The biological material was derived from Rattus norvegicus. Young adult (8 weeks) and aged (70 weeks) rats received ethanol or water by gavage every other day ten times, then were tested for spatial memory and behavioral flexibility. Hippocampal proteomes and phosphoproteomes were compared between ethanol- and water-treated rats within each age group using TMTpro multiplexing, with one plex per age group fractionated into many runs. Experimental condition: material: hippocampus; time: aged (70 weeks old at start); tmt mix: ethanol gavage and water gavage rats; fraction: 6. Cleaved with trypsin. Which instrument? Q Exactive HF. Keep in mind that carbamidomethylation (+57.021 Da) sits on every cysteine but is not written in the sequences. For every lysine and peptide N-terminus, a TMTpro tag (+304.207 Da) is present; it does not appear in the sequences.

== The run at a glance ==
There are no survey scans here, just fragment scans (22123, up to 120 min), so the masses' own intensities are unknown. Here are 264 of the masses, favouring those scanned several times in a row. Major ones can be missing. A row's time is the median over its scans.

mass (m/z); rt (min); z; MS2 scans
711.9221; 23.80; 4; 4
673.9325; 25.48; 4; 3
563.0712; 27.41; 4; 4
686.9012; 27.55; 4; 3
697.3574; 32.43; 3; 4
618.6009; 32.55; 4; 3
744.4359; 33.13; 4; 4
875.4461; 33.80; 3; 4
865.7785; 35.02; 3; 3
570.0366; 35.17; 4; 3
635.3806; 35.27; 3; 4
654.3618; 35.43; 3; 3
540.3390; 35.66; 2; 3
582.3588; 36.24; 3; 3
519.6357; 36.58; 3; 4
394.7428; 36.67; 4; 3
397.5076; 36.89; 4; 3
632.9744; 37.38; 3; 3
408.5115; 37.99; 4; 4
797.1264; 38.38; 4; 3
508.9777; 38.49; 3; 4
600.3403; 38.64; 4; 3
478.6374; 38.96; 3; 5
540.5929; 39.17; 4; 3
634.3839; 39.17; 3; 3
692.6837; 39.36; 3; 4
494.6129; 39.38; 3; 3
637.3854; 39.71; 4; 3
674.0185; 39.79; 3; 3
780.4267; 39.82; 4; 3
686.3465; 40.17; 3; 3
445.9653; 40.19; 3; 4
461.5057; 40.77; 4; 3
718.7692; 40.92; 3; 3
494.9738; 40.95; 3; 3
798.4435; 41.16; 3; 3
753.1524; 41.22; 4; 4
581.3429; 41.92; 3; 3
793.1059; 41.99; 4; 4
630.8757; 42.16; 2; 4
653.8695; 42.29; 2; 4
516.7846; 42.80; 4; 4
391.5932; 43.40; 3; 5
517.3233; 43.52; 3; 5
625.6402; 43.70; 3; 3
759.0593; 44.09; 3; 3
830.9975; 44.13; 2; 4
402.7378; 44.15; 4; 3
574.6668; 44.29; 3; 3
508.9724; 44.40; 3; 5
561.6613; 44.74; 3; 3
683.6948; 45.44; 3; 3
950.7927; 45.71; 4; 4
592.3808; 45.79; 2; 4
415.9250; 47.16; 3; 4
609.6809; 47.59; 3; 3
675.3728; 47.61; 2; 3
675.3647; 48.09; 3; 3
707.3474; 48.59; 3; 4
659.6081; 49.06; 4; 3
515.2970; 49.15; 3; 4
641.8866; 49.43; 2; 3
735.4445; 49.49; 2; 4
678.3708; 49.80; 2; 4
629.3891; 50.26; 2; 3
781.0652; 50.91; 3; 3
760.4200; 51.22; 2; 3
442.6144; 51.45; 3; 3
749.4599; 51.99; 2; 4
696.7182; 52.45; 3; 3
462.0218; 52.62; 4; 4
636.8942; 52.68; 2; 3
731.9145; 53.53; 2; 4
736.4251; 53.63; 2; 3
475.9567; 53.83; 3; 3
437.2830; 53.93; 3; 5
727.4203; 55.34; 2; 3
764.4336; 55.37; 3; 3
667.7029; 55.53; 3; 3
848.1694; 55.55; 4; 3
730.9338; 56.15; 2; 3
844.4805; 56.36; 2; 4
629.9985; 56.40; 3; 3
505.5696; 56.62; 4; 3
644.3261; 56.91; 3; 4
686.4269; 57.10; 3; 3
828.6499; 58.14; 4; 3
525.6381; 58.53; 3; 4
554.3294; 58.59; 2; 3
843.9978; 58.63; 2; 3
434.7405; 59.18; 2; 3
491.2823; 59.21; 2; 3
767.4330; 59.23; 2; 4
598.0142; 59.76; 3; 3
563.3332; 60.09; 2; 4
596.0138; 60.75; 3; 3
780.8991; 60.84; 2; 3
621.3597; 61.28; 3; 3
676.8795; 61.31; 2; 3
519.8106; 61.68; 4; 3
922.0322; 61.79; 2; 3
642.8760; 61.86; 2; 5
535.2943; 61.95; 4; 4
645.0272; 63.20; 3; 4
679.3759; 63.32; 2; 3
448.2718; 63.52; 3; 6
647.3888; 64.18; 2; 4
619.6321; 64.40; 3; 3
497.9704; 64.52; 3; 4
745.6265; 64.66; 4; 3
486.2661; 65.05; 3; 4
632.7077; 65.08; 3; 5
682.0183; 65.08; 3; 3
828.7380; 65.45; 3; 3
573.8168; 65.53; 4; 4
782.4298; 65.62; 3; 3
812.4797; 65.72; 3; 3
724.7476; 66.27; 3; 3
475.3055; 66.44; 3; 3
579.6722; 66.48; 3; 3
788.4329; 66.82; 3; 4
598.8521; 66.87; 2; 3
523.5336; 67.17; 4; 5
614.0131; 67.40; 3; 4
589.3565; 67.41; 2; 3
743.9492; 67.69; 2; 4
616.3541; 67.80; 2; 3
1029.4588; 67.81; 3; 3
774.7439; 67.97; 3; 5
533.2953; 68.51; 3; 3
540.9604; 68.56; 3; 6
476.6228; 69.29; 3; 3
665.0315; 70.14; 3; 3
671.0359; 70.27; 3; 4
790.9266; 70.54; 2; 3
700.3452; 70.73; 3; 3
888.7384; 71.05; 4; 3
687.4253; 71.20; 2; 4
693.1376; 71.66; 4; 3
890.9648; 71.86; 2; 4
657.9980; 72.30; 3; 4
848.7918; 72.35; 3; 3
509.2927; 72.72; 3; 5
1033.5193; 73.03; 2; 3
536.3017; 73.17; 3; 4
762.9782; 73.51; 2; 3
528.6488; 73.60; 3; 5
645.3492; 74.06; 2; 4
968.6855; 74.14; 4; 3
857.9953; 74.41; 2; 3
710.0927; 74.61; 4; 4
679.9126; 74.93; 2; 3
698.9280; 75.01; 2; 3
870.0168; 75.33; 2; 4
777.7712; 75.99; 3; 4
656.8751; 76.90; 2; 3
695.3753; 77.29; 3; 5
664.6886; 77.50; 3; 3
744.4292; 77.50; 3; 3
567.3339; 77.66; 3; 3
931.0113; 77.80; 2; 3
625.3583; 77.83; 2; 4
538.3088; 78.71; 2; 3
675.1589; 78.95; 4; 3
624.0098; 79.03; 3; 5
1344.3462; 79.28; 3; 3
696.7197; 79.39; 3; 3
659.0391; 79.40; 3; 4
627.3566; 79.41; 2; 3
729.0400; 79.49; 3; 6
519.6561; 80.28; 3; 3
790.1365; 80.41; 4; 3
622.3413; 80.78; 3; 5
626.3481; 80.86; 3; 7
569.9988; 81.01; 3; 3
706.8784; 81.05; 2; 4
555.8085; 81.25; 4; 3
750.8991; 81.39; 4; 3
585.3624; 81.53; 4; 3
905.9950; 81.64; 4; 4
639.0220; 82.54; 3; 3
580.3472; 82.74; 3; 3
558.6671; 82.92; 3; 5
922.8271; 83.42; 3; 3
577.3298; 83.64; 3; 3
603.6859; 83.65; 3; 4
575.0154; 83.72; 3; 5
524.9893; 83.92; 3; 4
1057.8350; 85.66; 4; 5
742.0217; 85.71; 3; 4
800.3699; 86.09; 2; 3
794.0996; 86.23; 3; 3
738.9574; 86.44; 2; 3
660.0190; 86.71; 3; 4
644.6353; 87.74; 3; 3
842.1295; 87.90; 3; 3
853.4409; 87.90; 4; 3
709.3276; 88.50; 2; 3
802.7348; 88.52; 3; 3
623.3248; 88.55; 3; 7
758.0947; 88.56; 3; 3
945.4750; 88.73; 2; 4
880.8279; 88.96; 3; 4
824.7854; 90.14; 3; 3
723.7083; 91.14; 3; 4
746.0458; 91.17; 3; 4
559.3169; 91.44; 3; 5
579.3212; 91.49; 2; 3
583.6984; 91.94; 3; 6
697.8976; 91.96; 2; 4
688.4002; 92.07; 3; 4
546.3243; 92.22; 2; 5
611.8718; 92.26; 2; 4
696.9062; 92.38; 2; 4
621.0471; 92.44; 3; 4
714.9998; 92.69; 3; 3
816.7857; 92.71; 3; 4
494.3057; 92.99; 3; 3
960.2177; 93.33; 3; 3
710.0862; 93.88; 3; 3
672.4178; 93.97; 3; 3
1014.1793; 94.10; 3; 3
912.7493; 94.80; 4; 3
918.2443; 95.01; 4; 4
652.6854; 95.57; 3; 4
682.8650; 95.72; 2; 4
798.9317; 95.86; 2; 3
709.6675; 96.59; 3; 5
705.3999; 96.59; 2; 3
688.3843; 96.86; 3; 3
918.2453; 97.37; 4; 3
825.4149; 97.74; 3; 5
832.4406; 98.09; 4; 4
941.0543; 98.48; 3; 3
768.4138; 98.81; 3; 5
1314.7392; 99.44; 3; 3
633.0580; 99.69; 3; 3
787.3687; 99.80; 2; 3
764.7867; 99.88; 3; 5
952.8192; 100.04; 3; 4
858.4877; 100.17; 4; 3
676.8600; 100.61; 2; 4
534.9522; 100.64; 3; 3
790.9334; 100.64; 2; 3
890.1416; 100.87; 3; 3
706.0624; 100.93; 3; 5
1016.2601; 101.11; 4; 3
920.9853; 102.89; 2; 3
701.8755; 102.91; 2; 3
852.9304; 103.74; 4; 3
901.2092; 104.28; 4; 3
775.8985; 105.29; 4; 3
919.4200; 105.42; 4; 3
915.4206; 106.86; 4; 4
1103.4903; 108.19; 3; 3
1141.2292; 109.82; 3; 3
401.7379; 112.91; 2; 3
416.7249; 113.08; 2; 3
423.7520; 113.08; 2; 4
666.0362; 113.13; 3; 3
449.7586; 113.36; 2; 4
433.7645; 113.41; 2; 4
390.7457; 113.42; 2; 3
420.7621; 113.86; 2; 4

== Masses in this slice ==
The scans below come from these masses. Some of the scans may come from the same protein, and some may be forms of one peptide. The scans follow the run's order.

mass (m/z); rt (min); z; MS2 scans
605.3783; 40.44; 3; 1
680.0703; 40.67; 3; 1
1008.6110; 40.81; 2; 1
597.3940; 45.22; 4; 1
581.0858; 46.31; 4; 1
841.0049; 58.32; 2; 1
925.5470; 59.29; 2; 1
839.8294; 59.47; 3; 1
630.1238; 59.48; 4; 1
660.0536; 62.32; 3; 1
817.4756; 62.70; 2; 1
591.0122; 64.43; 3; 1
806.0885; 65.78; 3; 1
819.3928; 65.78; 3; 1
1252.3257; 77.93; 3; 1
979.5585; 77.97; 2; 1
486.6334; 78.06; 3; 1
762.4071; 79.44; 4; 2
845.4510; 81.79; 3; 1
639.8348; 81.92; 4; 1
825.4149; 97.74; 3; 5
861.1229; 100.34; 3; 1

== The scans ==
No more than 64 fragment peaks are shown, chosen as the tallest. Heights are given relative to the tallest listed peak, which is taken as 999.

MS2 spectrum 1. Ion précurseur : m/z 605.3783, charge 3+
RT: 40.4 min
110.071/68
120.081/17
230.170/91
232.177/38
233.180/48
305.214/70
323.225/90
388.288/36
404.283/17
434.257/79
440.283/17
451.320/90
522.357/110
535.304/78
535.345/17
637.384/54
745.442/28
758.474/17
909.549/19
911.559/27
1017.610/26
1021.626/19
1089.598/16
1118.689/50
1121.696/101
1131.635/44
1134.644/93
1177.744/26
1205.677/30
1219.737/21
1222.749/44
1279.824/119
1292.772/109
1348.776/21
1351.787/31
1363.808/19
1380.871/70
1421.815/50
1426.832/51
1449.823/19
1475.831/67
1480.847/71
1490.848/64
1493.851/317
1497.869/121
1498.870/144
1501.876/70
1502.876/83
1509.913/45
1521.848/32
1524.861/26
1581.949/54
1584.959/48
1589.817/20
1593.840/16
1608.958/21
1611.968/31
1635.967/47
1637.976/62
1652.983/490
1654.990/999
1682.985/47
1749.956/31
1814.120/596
Ranked matches:
#1 ETPLKDAK, very likely, 90%
From: Microtubule-associated protein 1B (Map1b, P15205)
Annotation: cleaved tag at 305.214; b1 at 434.257; y1 at 451.320; y2 at 522.357; b2 at 535.304; y4 2+ at 535.345; y3 at 637.384; b4 at 745.442; b5 at 1177.744; y6 at 1279.824; b6 at 1292.772; b7 at 1363.808; y7 at 1380.871; prec at 1814.120

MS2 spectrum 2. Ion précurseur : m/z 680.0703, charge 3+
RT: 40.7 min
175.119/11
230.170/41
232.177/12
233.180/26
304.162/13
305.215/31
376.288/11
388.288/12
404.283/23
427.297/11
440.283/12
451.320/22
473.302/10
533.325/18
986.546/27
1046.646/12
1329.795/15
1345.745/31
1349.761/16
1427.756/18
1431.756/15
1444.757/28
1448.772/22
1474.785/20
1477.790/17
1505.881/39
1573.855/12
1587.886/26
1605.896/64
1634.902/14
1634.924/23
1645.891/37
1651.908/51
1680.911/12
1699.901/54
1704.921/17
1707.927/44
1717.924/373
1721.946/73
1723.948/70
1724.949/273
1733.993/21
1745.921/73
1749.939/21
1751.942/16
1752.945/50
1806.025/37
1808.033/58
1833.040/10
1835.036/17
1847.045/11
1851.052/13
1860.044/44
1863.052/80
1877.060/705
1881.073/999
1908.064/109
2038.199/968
Ranked matches:
#1 VESKPSVTEK plus a sodium ion in place of a proton (+21.982 Da), site not determined, long shot, 30%
From: Microtubule-associated protein 1B (Map1b, P15205), if the peptide is right
Annotation: cleaved tag at 305.215; a1 at 376.288; b1 at 404.283; y1 at 451.320; b2 at 533.325; y6 at 986.546; y8 at 1505.881; b9 at 1587.886; y9 at 1634.924; prec at 2038.199

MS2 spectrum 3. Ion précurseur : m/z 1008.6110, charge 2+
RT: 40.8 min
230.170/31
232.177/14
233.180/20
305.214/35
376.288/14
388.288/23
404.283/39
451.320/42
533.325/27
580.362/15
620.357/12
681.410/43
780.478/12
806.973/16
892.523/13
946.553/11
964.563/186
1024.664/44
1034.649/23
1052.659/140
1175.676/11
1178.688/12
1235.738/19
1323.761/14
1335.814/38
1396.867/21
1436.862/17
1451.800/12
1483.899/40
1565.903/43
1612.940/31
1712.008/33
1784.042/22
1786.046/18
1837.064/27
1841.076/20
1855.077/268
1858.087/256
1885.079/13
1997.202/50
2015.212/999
Ranked matches:
#1 VESKPSVTEK, near certain, 99%
From: Microtubule-associated protein 1B (Map1b, P15205)
Annotation: cleaved tag at 305.214; a1 at 376.288; b1 at 404.283; y1 at 451.320; b2 at 533.325; y2 at 580.362; b3 at 620.357; y3 at 681.410; y4 at 780.478; y9 2+ at 806.973; y6-H2O at 946.553; y6 at 964.563; a4 at 1024.664; b4-H2O at 1034.649; b4 at 1052.659; b7 at 1335.814; y7 at 1396.867; b8 at 1436.862; y8 at 1483.899; b9 at 1565.903; y9 at 1612.940

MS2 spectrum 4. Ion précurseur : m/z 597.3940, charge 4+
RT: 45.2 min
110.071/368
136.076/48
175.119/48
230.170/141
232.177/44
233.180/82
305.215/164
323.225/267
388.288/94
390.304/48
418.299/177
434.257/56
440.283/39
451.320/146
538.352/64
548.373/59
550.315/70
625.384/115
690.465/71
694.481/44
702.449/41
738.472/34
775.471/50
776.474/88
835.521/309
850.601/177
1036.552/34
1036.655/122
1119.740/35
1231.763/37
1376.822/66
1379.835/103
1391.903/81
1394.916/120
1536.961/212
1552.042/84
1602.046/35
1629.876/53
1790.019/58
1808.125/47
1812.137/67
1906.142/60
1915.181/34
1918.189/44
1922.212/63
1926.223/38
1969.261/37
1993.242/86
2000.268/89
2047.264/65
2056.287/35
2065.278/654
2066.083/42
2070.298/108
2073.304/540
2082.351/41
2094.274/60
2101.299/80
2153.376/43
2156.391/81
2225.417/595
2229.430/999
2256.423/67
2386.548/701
Ranked matches:
#1 LKPATKPLSSK, near certain, 99%
From: Microtubule-associated protein 1B (Map1b, P15205)
Annotation: cleaved tag at 305.215; a1 at 390.304; b1 at 418.299; y1 at 451.320; y2 at 538.352; y3 at 625.384; y4 at 738.472; y5 at 835.521; b2 at 850.601; b5 at 1119.740; y9 at 1536.961; b6 at 1552.042; y10 at 1969.261; prec at 2386.548

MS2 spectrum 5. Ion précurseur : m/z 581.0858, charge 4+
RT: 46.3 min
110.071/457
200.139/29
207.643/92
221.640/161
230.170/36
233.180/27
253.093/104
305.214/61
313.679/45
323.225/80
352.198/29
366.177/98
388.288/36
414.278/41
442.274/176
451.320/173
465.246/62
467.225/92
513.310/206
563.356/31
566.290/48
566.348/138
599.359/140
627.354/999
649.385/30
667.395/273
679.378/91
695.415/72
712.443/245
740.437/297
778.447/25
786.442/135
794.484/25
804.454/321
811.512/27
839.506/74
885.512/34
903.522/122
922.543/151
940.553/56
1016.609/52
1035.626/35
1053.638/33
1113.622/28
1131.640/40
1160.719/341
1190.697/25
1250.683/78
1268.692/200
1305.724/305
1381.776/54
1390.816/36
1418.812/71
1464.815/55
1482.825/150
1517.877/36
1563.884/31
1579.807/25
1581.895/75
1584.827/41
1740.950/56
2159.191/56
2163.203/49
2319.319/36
Ranked matches:
#1 HANIVTLHDIVHTDK, near certain, 99%
From: Cyclin-dependent kinase 17 (Cdk17, O35831)
Annotation: imm H at 110.071; b1 2+ at 221.640; int(HD) at 253.093; cleaved tag at 305.214; int(TLH) at 352.198; int(LHD) at 366.177; a1 at 414.278; b1 at 442.274; y1 at 451.320; int(HDIV) at 465.246; int(TLHD) at 467.225; b2 at 513.310; y2 at 566.348; a3 at 599.359; b3 at 627.354; y3-H2O at 649.385; y3 at 667.395; a4 at 712.443; b4 at 740.437; y4-H2O at 786.442; y4 at 804.454; a5 at 811.512; b5 at 839.506; y5-H2O at 885.512; y5 at 903.522; b6-H2O at 922.543; b6 at 940.553; y6 at 1016.609; b7-H2O at 1035.626; b7 at 1053.638; y7-H2O at 1113.622; y7 at 1131.640; b8 at 1190.697; y8-H2O at 1250.683; y8 at 1268.692; b9 at 1305.724; y9 at 1381.776; a10 at 1390.816; b10 at 1418.812; y10-H2O at 1464.815; y10 at 1482.825; b11 at 1517.877; y11-H2O at 1563.884; y11 at 1581.895

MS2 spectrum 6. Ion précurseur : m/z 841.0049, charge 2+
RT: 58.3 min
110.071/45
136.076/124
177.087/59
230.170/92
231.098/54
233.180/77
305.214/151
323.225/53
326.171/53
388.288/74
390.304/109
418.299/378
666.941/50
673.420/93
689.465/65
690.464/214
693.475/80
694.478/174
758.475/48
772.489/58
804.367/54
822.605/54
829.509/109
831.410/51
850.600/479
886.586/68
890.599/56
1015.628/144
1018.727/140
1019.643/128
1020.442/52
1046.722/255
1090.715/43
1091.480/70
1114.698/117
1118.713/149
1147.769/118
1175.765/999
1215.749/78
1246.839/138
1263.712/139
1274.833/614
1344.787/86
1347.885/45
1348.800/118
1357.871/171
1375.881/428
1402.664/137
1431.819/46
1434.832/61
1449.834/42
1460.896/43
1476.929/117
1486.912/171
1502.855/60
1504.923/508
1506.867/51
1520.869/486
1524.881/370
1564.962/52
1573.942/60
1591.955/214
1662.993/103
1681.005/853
Ranked matches:
#1 IKPVEVTESA, near certain, 99%
From: UDP-N-acetylglucosamine--peptide N-acetylglucosaminyltransferase 110 kDa subunit (Ogt, P56558)
Annotation: y2 at 177.087; int(TE) at 231.098; cleaved tag at 305.214; int(PVE) at 326.171; a1 at 390.304; b1 at 418.299; int(KPVE) at 758.475; a2 at 822.605; y8 at 831.410; b2 at 850.600; a4 at 1018.727; b4 at 1046.722; a5 at 1147.769; b5 at 1175.765; a6 at 1246.839; y9 at 1263.712; b6 at 1274.833; a7 at 1347.885; b7-H2O at 1357.871; b7 at 1375.881; a8 at 1476.929; b8-H2O at 1486.912; b8 at 1504.923; b9-H2O at 1573.942; b9 at 1591.955; prec at 1681.005

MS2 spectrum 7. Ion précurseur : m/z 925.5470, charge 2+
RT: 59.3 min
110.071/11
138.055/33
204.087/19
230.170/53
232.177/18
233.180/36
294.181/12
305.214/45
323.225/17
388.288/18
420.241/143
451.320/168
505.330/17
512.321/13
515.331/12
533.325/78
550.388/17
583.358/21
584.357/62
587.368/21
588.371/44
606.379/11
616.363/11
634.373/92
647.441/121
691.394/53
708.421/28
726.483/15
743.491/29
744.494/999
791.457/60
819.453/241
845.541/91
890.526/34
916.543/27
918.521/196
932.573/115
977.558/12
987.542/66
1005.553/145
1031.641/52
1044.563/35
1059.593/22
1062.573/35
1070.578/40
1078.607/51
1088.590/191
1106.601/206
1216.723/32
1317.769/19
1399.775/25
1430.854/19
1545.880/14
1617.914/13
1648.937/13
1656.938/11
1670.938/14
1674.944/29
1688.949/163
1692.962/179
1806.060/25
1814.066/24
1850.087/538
Ranked matches:
#1 DLTGQVSTPPVK, near certain, 99%
From: Microtubule-associated protein 1B (Map1b, P15205)
Annotation: int(PPV) at 294.181; cleaved tag at 305.214; b1 at 420.241; y1 at 451.320; a2 at 505.330; b2 at 533.325; y2 at 550.388; a3 at 606.379; b3-H2O at 616.363; b3 at 634.373; y3 at 647.441; b4 at 691.394; y4-H2O at 726.483; y4 at 744.494; a5 at 791.457; b5 at 819.453; y5 at 845.541; a6 at 890.526; prec-H2O 2+ at 916.543; b6 at 918.521; y6 at 932.573; a7 at 977.558; b7-H2O at 987.542; b7 at 1005.553; y7 at 1031.641; a8 at 1078.607; b8-H2O at 1088.590; b8 at 1106.601; y9 at 1216.723; y10 at 1317.769; b11 at 1399.775; y11 at 1430.854; prec at 1850.087

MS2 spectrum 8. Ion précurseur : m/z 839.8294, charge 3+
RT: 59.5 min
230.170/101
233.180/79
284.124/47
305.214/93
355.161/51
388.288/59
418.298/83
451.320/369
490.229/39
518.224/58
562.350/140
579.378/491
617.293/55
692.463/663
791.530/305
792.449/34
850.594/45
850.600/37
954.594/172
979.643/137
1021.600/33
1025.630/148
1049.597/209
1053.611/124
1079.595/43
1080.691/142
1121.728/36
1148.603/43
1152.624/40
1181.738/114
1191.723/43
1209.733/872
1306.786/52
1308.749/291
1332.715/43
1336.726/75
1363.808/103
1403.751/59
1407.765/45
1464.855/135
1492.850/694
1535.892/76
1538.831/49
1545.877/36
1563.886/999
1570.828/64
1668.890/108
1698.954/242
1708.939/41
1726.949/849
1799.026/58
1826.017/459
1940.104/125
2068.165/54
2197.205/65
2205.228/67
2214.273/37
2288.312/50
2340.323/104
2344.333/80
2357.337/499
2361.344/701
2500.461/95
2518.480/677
Ranked matches:
#1 LKETEPGEAYVIQK, near certain, 99%
From: Microtubule-associated protein 1B (Map1b, P15205)
Annotation: int(EPG) at 284.124; cleaved tag at 305.214; int(PGEA) at 355.161; b1 at 418.298; y1 at 451.320; int(PGEAY) at 518.224; y2-NH3 at 562.350; y2 at 579.378; int(PGEAYV) at 617.293; y3 at 692.463; y4 at 791.530; b2 at 850.600; y5 at 954.594; b3 at 979.643; y6 at 1025.630; b4 at 1080.691; a5 at 1181.738; b5-H2O at 1191.723; b5 at 1209.733; b6 at 1306.786; y9 at 1308.749; b7 at 1363.808; a8 at 1464.855; b8 at 1492.850; a9 at 1535.892; y11 at 1538.831; b9-H2O at 1545.877; b9 at 1563.886; a10 at 1698.954; b10-H2O at 1708.939; b10 at 1726.949; b11 at 1826.017

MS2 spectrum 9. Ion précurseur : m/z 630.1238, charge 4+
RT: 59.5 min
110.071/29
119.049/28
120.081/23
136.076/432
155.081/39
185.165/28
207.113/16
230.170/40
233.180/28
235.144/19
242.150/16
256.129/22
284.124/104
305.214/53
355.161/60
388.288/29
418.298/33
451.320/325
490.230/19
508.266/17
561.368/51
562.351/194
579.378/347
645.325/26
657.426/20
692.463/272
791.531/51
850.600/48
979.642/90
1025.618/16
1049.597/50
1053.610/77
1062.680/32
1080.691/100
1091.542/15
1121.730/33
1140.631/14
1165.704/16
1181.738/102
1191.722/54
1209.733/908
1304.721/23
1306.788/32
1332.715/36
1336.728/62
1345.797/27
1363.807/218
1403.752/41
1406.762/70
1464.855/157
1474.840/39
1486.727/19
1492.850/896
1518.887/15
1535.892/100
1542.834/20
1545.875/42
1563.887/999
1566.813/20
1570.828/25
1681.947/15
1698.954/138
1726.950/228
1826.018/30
The same neutral mass as scan 8, in a different charge state and at about the same time. The peaks in common include scan 8's b8, b9, b10, b11, y1, y2, y3 and y4.
Ranked matches:
#1 LKETEPGEAYVIQK, near certain, 99%
From: Microtubule-associated protein 1B (Map1b, P15205)
Annotation: imm Y at 136.076; int(PG) at 155.081; int(IQ) at 242.150; int(EPG) at 284.124; cleaved tag at 305.214; int(PGEA) at 355.161; b1 at 418.298; y1 at 451.320; y2-H2O at 561.368; y2-NH3 at 562.351; y2 at 579.378; y3 at 692.463; y4 at 791.531; b2 at 850.600; b3 at 979.642; b4-H2O at 1062.680; b4 at 1080.691; a5 at 1181.738; b5-H2O at 1191.722; b5 at 1209.733; b6 at 1306.788; b7-H2O at 1345.797; b7 at 1363.807; a8 at 1464.855; b8-H2O at 1474.840; b8 at 1492.850; a9 at 1535.892; b9-H2O at 1545.875; b9 at 1563.887; a10 at 1698.954; b10 at 1726.950; b11 at 1826.018

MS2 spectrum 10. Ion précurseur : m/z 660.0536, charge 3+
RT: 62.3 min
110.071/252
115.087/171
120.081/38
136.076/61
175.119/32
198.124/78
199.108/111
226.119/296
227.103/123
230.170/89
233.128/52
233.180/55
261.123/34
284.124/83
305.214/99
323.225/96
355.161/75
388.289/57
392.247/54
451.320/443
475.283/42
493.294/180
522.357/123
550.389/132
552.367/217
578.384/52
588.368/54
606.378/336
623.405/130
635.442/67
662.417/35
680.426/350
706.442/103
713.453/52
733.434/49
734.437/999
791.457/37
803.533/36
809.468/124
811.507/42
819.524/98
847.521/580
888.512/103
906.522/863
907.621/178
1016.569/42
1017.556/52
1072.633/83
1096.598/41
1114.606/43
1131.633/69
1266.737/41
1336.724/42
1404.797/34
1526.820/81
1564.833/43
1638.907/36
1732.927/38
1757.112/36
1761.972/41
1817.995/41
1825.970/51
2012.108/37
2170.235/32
Ranked matches:
#1 STLQLPQPEGATK, near certain, 99%
From: Regulating synaptic membrane exocytosis protein 3 (Rims3, Q9JIR3)
Annotation: int(PQ-CO) at 198.124; int(PE-CO) at 199.108; int(PQ) at 226.119; int(PE) at 227.103; int(PEG) at 284.124; cleaved tag at 305.214; int(QPE) at 355.161; b1 at 392.247; y1 at 451.320; b2-H2O at 475.283; b2 at 493.294; y2 at 552.367; a3 at 578.384; b3-H2O at 588.368; b3 at 606.378; y3 at 623.405; y4-H2O at 662.417; y4 at 680.426; a4 at 706.442; b4 at 734.437; y5-H2O at 791.457; y5 at 809.468; a5 at 819.524; b5 at 847.521; y6-H2O at 888.512; y6 at 906.522; y7-H2O at 1016.569; y7-NH3 at 1017.556; b7 at 1072.633; y8-NH3 at 1114.606; y8 at 1131.633

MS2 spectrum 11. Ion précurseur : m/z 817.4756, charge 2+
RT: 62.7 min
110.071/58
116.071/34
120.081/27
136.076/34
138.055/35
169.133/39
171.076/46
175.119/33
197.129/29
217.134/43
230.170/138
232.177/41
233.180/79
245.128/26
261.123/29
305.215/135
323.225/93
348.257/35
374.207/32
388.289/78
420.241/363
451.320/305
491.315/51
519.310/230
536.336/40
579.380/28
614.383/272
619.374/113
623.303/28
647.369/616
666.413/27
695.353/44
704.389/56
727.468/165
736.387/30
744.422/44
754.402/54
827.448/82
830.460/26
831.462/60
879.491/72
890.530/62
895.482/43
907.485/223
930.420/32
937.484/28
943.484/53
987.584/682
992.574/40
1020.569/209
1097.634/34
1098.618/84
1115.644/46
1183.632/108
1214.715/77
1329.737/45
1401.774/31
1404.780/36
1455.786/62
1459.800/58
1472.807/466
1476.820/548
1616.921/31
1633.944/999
Ranked matches:
#1 DVQPYLYK, near certain, 99%
From: Autophagy-related protein 101 (Atg101, Q6AY69)
Annotation: imm Y at 136.076; int(PY) at 261.123; cleaved tag at 305.215; int(PYL) at 374.207; b1 at 420.241; y1 at 451.320; a2 at 491.315; b2 at 519.310; y2 at 614.383; a3 at 619.374; b3 at 647.369; y3 at 727.468; b4 at 744.422; a5 at 879.491; y4 at 890.530; b5 at 907.485; y5 at 987.584; a6 at 992.574; b6 at 1020.569; y6-NH3 at 1098.618; y6 at 1115.644; b7 at 1183.632; y7 at 1214.715; prec at 1633.944

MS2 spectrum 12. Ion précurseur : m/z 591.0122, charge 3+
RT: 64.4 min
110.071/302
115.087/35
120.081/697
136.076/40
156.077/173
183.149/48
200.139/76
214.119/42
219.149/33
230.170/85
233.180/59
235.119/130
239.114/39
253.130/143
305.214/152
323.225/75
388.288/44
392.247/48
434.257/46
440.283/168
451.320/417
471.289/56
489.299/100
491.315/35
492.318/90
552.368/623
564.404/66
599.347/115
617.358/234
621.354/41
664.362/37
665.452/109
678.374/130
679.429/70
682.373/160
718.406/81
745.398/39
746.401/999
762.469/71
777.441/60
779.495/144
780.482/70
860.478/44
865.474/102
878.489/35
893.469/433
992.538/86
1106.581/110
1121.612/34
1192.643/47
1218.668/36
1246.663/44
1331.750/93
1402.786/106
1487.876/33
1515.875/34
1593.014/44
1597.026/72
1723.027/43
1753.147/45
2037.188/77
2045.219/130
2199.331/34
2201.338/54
Ranked matches:
#1 PSQEFVNITK, near certain, 99%
From: Microtubule-associated protein 1B (Map1b, P15205)
Annotation: imm F at 120.081; int(VN) at 214.119; cleaved tag at 305.214; y1 at 451.320; b2-H2O at 471.289; b2 at 489.299; y2 at 552.368; b3-H2O at 599.347; b3 at 617.358; y3 at 665.452; a4 at 718.406; b4 at 746.401; y4-NH3 at 762.469; y4 at 779.495; a5 at 865.474; b5 at 893.469; b6 at 992.538; b7 at 1106.581

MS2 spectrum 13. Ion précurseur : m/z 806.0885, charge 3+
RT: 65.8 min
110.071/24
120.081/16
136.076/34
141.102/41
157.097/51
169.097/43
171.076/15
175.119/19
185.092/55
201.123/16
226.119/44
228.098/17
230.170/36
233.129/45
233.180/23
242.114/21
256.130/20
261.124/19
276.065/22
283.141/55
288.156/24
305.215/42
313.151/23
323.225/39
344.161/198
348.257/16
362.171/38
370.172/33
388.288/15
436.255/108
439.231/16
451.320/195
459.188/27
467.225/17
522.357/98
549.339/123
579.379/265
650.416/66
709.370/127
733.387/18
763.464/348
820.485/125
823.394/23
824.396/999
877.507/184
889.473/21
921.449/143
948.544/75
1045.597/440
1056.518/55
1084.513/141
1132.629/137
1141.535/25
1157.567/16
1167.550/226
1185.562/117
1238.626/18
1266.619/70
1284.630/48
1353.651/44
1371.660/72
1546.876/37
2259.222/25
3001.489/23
Ranked matches:
#1 MICDPYTVSPAGGP[Oxidation]AGAK, very likely, 90%
From: Adiponectin i (C1ql2, A0A9K3Y724)
Annotation: imm Y at 136.076; int(PA-CO) at 141.102; int(SP-CO) at 157.097; int(PA) at 169.097; int(GP[Oxidation]) at 171.076; int(SP) at 185.092; int(TV) at 201.123; int(PAG) at 226.119; int(GGP[Oxidation]) at 228.098; int(PY-CO) at 233.129; int(GP[Oxidation]A) at 242.114; int(SPA) at 256.130; int(PY) at 261.124; int(CD) at 276.065; int(PAGG) at 283.141; int(TVS) at 288.156; cleaved tag at 305.215; int(SPAG) at 313.151; int(PYT-H2O) at 344.161; int(PYT) at 362.171; b1 at 436.255; y1 at 451.320; int(PAGGP[Oxidation]A) at 467.225; y2 at 522.357; b2 at 549.339; y3 at 579.379; y4 at 650.416; b3 at 709.370; y5 at 763.464; y6 at 820.485; b4 at 824.396; y7 at 877.507; b5 at 921.449; y8 at 948.544; y9 at 1045.597; a6 at 1056.518; b6 at 1084.513; y10 at 1132.629; a7 at 1157.567; b7-H2O at 1167.550; b7 at 1185.562; b8-H2O at 1266.619; b8 at 1284.630; b9-H2O at 1353.651; b9 at 1371.660

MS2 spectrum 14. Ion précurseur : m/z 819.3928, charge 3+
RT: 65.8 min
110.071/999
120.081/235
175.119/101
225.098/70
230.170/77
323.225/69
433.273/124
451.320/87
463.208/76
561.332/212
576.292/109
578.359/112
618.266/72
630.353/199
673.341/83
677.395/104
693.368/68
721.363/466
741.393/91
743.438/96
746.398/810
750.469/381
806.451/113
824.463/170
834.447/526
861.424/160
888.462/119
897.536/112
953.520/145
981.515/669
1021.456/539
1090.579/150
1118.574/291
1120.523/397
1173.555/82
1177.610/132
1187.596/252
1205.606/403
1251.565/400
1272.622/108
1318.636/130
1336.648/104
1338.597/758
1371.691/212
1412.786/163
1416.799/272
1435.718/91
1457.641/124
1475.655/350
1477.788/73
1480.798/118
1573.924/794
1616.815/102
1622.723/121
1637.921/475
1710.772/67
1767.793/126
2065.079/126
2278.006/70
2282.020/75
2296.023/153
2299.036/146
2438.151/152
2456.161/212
Ranked matches:
#1 QQCLFHSMVCDGIIQCR, near certain, 99%
From: Sortilin-related receptor (Sorl1, P0DSP1)
Annotation: imm H at 110.071; imm F at 120.081; y1 at 175.119; int(HS) at 225.098; b1 at 433.273; y3 at 463.208; b2 at 561.332; y4 at 576.292; a3 at 693.368; b3 at 721.363; y6 at 746.398; a4 at 806.451; b4 at 834.447; y7 at 861.424; a5 at 953.520; b5 at 981.515; y8 at 1021.456; a6 at 1090.579; b6 at 1118.574; y9 at 1120.523; a7 at 1177.610; b7-H2O at 1187.596; b7 at 1205.606; y10 at 1251.565; b8-H2O at 1318.636; b8 at 1336.648; y11 at 1338.597; b9 at 1435.718; y12-H2O at 1457.641; y12 at 1475.655; y13 at 1622.723; b11 at 1710.772; b12 at 1767.793; prec at 2456.161

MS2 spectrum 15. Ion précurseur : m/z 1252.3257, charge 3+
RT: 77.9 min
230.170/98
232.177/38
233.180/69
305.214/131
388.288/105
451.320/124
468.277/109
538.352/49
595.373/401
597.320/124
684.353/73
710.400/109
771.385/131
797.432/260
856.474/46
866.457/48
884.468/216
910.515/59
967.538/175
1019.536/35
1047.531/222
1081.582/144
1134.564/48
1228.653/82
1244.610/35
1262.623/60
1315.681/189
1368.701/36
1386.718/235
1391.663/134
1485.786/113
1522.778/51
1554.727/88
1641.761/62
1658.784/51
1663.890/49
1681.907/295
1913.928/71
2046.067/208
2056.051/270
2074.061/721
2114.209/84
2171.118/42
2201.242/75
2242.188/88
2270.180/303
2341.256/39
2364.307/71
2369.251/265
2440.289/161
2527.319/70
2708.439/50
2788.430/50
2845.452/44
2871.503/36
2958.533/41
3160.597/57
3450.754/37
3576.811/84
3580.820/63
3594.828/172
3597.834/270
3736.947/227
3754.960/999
Ranked matches:
#1 YESSLYSQEYSKPVVASFNGLSDGSK, near certain, 99%
From: Microtubule-associated protein 1B (Map1b, P15205)
Annotation: cleaved tag at 305.214; y1 at 451.320; b1 at 468.277; y2 at 538.352; y3 at 595.373; b2 at 597.320; b3 at 684.353; y4 at 710.400; b4 at 771.385; y5 at 797.432; a5 at 856.474; b5-H2O at 866.457; b5 at 884.468; y6 at 910.515; y7 at 967.538; a6 at 1019.536; b6 at 1047.531; y8 at 1081.582; b7 at 1134.564; y9 at 1228.653; b8-H2O at 1244.610; b8 at 1262.623; y10 at 1315.681; y11-H2O at 1368.701; y11 at 1386.718; b9 at 1391.663; y12 at 1485.786; b10 at 1554.727; b11 at 1641.761; y14-H2O at 1663.890; y14 at 1681.907; a12 at 2046.067; b12-H2O at 2056.051; b12 at 2074.061; y15 at 2114.209; b13 at 2171.118; y16 at 2201.242; a14 at 2242.188; b14 at 2270.180; a15 at 2341.256; y17 at 2364.307; b15 at 2369.251; b16 at 2440.289; b17 at 2527.319; y20 at 2708.439; b19 at 2788.430; b20 at 2845.452; y21 at 2871.503; b21 at 2958.533; b23 at 3160.597; prec at 3754.960

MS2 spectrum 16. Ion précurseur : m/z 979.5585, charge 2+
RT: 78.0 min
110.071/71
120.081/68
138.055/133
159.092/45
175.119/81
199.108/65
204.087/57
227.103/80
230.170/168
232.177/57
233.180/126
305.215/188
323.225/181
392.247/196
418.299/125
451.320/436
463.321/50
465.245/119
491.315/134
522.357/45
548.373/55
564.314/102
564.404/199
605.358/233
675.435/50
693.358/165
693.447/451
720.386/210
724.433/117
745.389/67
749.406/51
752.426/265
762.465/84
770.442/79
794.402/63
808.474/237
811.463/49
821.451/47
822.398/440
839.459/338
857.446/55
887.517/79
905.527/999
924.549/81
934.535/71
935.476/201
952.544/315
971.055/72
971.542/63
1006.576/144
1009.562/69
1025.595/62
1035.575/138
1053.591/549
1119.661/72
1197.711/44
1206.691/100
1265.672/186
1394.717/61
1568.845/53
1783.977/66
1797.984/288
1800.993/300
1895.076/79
Ranked matches:
#1 SVNFSLTPN[Deamidated]EIK, near certain, 99%
From: Microtubule-associated protein 1B (Map1b, P15205)
Annotation: imm F at 120.081; int(TP) at 199.108; cleaved tag at 305.215; b1 at 392.247; y1 at 451.320; a2 at 463.321; b2 at 491.315; y2 at 564.404; b3 at 605.358; y3-H2O at 675.435; y3 at 693.447; a4 at 724.433; b4 at 752.426; y4 at 808.474; a5 at 811.463; b5-H2O at 821.451; b5 at 839.459; y5-H2O at 887.517; y5 at 905.527; a6 at 924.549; b6-H2O at 934.535; b6 at 952.544; prec-NH3 2+ at 971.055; y6 at 1006.576; a7 at 1025.595; b7-H2O at 1035.575; b7 at 1053.591; y7 at 1119.661; y8 at 1206.691; b9 at 1265.672; b10 at 1394.717

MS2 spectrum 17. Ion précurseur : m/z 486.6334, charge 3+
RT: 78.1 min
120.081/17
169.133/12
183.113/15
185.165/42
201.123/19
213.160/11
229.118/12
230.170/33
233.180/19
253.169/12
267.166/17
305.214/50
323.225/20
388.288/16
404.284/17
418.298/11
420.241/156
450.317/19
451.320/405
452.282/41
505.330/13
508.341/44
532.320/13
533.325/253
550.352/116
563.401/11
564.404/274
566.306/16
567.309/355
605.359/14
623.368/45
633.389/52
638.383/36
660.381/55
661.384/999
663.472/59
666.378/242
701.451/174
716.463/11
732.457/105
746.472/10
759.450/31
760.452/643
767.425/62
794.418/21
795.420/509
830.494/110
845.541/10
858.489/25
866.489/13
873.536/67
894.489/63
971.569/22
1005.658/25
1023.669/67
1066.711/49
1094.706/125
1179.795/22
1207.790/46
Ranked matches:
#1 FDVEVLK, near certain, 99%
From: Inverted formin 2 (Inf2, A0ABK0LVR6)
Annotation: imm F at 120.081; cleaved tag at 305.214; y1 at 451.320; b1 at 452.282; y2 at 564.404; b2 at 567.309; a3 at 638.383; y3 at 663.472; b3 at 666.378; a4 at 767.425; b4 at 795.420; a5 at 866.489; b5 at 894.489

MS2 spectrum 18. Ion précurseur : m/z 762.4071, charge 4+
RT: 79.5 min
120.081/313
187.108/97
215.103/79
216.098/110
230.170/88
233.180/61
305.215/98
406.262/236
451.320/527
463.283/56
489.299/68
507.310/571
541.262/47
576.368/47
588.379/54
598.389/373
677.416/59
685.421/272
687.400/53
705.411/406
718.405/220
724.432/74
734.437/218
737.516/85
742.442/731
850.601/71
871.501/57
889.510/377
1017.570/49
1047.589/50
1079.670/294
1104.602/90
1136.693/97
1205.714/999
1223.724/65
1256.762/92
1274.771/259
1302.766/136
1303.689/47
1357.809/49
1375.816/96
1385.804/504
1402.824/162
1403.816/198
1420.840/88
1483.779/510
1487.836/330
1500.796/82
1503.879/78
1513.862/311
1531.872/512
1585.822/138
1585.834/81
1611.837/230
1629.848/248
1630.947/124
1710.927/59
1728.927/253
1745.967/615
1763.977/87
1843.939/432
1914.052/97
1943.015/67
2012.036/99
Ranked matches:
#1 KLGGDGS[Phospho]PTQVDVSQFGSFK, near certain, 98%
From: Microtubule-associated protein 1B (Map1b, P15205)
Annotation: imm F at 120.081; int(VS) at 187.108; int(VD) at 215.103; int(SQ) at 216.098; cleaved tag at 305.215; y1 at 451.320; int(PTQVD) at 541.262; y2 at 598.389; y3 at 685.421; y4-H2O at 724.432; b1 at 737.516; y4 at 742.442; b2 at 850.601; y5-H2O at 871.501; y5 at 889.510; y6 at 1017.570; b5 at 1079.670; y7 at 1104.602; b6 at 1136.693; b7-H3PO4 at 1205.714; b8-H3PO4 at 1302.766; b7 at 1303.689; b9-H3PO4 at 1403.816; b9-H2O at 1483.779; b10-H3PO4 at 1531.872; b10-H2O at 1611.837; b10 at 1629.848; b11-H3PO4 at 1630.947; b11 at 1728.927; b12-H3PO4 at 1745.967; b12 at 1843.939; b13 at 1943.015; b14-H2O at 2012.036

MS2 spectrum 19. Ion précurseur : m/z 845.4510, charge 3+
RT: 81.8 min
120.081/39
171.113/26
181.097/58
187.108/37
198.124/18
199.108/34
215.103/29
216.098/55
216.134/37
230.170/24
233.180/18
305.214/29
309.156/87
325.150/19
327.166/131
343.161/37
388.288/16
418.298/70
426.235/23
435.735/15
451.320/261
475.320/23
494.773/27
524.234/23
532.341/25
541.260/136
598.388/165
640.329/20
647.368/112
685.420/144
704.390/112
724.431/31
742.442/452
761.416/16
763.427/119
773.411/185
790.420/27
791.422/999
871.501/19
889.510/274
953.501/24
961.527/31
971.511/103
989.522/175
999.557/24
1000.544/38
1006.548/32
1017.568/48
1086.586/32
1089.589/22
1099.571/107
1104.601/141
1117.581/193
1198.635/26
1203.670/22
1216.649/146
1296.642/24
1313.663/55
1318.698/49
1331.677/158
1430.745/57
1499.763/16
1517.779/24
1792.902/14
Relative to scan 18, this peptide measures about 512.27 Da lighter. Shared peaks include that scan's y1, y2, y3, y4, y5, y6 and y7. Moved by the same mass: scan 18's b7 to 791.422 (b6 here), b10 to 1117.581 (b9 here), b11 to 1216.649 (b10 here), b12 to 1331.677 (b11 here), b13 to 1430.745 (b12 here).
Ranked matches:
#1 LGGDGSPTQVDVSQFGSFK, near certain, 99%
From: Microtubule-associated protein 1B (Map1b, P15205)
Annotation: imm F at 120.081; int(PT-CO) at 171.113; int(PT-H2O) at 181.097; int(VS) at 187.108; int(PT) at 199.108; int(VD) at 215.103; int(SQ) at 216.098; cleaved tag at 305.214; int(PTQ-H2O) at 309.156; int(PTQ) at 327.166; int(QVD) at 343.161; b1 at 418.298; int(PTQV) at 426.235; y1 at 451.320; b2 at 475.320; b3 at 532.341; int(PTQVD) at 541.260; y2 at 598.388; int(PTQVDV) at 640.329; b4 at 647.368; y3 at 685.420; b5 at 704.390; y4-H2O at 724.431; y4 at 742.442; a6 at 763.427; y11 2+ at 773.411; b6 at 791.422; y5-H2O at 871.501; y5 at 889.510; a8 at 961.527; b8-H2O at 971.511; b8 at 989.522; y6-H2O at 999.557; y6-NH3 at 1000.544; y6 at 1017.568; y7-H2O at 1086.586; a9 at 1089.589; b9-H2O at 1099.571; y7 at 1104.601; b9 at 1117.581; b10-H2O at 1198.635; y8 at 1203.670; b10 at 1216.649; b11-H2O at 1313.663; y9 at 1318.698; b11 at 1331.677; b12 at 1430.745; b13-H2O at 1499.763; b13 at 1517.779; b15 at 1792.902

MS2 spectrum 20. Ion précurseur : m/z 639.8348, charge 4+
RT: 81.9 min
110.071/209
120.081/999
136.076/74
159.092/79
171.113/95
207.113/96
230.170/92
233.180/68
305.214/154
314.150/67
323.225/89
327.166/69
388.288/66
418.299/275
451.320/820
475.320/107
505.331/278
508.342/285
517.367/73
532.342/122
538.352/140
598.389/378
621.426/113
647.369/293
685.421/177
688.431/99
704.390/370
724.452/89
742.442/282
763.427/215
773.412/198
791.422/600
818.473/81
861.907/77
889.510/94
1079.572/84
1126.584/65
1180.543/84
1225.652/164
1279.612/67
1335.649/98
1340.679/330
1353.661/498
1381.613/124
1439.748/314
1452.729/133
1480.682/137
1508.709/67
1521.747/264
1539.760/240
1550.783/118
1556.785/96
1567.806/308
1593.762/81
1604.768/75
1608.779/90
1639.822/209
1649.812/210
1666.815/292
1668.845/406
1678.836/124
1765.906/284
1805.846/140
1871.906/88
Relative to scan 19, this peptide measures about 21.98 Da heavier. Recurring here: that scan's b4, b5, b6, y1, y2, y3, y4 and y5. Shifted by that mass: scan 19's b11 to 1353.661, b12 to 1452.729, b13 to 1539.760, y9 to 1340.679.
Ranked matches:
#1 LGGDGSPTQVDVSQFGSFK, carrying a sodium ion in place of a proton (+21.982 Da) at an undetermined site, very likely, 90%
From: Microtubule-associated protein 1B (Map1b, P15205)
Annotation: imm F at 120.081; cleaved tag at 305.214; int(PTQ) at 327.166; b1 at 418.299; y1 at 451.320; b2 at 475.320; b3 at 532.342; y2 at 598.389; b4 at 647.369; y3 at 685.421; b5 at 704.390; y4 at 742.442; a6 at 763.427; b6-H2O at 773.412; b6 at 791.422; y5 at 889.510; b11-H2O at 1335.649; y9 at 1340.679; b11 at 1353.661; y10 at 1439.748; b12 at 1452.729; b13-H2O at 1521.747; b13 at 1539.760; y11-NH3 at 1550.783; y11 at 1567.806; b14-H2O at 1649.812; y12 at 1668.845; y13 at 1765.906; b16 at 1871.906

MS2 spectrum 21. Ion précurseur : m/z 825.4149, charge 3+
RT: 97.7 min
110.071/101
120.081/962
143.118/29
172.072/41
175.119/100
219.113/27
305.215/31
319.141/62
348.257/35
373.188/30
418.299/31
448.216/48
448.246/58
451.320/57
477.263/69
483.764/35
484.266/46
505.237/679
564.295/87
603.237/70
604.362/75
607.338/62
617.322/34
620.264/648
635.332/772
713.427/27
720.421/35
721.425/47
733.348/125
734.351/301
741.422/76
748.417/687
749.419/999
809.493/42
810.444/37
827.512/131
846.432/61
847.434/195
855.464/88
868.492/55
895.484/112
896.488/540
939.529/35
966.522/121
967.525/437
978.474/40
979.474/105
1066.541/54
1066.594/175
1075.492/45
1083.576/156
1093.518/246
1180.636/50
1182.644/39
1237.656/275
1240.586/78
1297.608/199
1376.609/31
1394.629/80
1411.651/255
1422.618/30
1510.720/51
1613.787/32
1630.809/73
Ranked matches:
#1 GDSALFAVNGFNMLIN[Deamidated]GGSER, near certain, 99%
From: Microtubule-associated protein 1B (Map1b, P15205)
Annotation: imm F at 120.081; int(NG) at 172.072; y1 at 175.119; int(FA) at 219.113; cleaved tag at 305.215; int(NGF) at 319.141; y4 at 448.216; b2 at 477.263; y5 at 505.237; b3 at 564.295; y6-NH3 at 603.237; a4 at 607.338; b4-H2O at 617.322; y6 at 620.264; b4 at 635.332; a5 at 720.421; y7 at 733.348; b5 at 748.417; y8 at 846.432; b6 at 895.484; b7 at 966.522

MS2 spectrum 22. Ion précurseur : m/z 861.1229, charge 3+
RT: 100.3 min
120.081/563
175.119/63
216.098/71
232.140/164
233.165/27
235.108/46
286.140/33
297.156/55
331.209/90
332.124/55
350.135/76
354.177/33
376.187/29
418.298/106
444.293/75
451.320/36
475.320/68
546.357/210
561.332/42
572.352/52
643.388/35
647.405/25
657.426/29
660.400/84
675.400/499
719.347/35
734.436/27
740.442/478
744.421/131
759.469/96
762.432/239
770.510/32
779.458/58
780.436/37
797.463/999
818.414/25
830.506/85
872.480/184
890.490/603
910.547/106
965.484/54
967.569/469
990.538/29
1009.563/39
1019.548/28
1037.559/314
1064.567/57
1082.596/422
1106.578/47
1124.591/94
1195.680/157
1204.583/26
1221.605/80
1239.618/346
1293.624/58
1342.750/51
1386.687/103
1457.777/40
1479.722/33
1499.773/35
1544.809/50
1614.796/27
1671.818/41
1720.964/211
Ranked matches:
#1 LGAESQFSDFLDGLGPAQIVGR, near certain, 99%
From: Regulating synaptic membrane exocytosis protein 3 (Rims3, Q9JIR3)
Annotation: imm F at 120.081; y1 at 175.119; int(SQ) at 216.098; y2 at 232.140; int(FS) at 235.108; int(LDG) at 286.140; int(PAQ) at 297.156; y3 at 331.209; int(FSD-H2O) at 332.124; int(FSD) at 350.135; int(GPAQ) at 354.177; int(DFL) at 376.187; b1 at 418.298; y4 at 444.293; b2 at 475.320; b3 at 546.357; y5 at 572.352; y6 at 643.388; a4 at 647.405; b4 at 675.400; a5 at 734.436; y7 at 740.442; b5-H2O at 744.421; b5 at 762.432; y8-NH3 at 780.436; y8 at 797.463; b6-H2O at 872.480; b6 at 890.490; y9 at 910.547; y10 at 967.569; a7 at 1009.563; b7-H2O at 1019.548; b7 at 1037.559; y11 at 1082.596; b8-H2O at 1106.578; b8 at 1124.591; y12 at 1195.680; b9-H2O at 1221.605; b9 at 1239.618; y13 at 1342.750; b10 at 1386.687; y14 at 1457.777; b11 at 1499.773; y15 at 1544.809; b12 at 1614.796; b13 at 1671.818

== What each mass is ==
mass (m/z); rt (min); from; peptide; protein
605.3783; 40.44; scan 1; ETPLKDAK; Map1b
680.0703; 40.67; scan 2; VESKPSVTEK with a sodium ion in place of a proton (+21.982 Da); the site is not settled (only a guess); Map1b, if the peptide is right
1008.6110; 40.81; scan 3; VESKPSVTEK; Map1b
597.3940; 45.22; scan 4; LKPATKPLSSK; Map1b
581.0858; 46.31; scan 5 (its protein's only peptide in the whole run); HANIVTLHDIVHTDK; Cdk17 (rests on one peptide)
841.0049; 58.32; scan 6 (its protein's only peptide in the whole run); IKPVEVTESA; Ogt (rests on one peptide)
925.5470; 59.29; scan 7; DLTGQVSTPPVK; Map1b
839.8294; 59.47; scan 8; LKETEPGEAYVIQK; Map1b
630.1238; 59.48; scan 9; LKETEPGEAYVIQK; Map1b
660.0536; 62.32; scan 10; STLQLPQPEGATK; Rims3
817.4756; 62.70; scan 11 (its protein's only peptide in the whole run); DVQPYLYK; Atg101 (rests on one peptide)
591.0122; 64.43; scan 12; PSQEFVNITK; Map1b
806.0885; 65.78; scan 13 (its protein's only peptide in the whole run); MICDPYTVSPAGGP[Oxidation]AGAK; C1ql2 (rests on one peptide)
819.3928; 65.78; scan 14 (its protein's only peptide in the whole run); QQCLFHSMVCDGIIQCR; Sorl1 (rests on one peptide)
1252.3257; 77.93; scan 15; YESSLYSQEYSKPVVASFNGLSDGSK; Map1b
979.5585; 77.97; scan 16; SVNFSLTPN[Deamidated]EIK; Map1b
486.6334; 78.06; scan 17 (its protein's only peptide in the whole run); FDVEVLK; Inf2 (rests on one peptide)
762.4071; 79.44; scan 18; KLGGDGS[Phospho]PTQVDVSQFGSFK; Map1b
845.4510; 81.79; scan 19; LGGDGSPTQVDVSQFGSFK; Map1b
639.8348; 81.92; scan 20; LGGDGSPTQVDVSQFGSFK and a sodium ion in place of a proton (+21.982 Da), position not fixed by the fragments; Map1b
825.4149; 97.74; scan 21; GDSALFAVNGFNMLIN[Deamidated]GGSER; Map1b
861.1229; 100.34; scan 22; LGAESQFSDFLDGLGPAQIVGR; Rims3

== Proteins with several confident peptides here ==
- Scans 1, 3, 4, 7, 8, 9, 12, 15, 16, 18, 19, 20 and 21: 11 peptides of Microtubule-associated protein 1B (Map1b, P15205). These scans cover residues 270-290, 520-531, 545-555, 596-605, 701-708, 860-873, 1149-1184, 1268-1279 and 1488-1507 of its 2461 residues. Scan 2 may belong here too.
- Scans 10 and 22: 2 peptides of Regulating synaptic membrane exocytosis protein 3 (Rims3, Q9JIR3). These scans cover residues 65-77 and 127-148 of its 307 residues.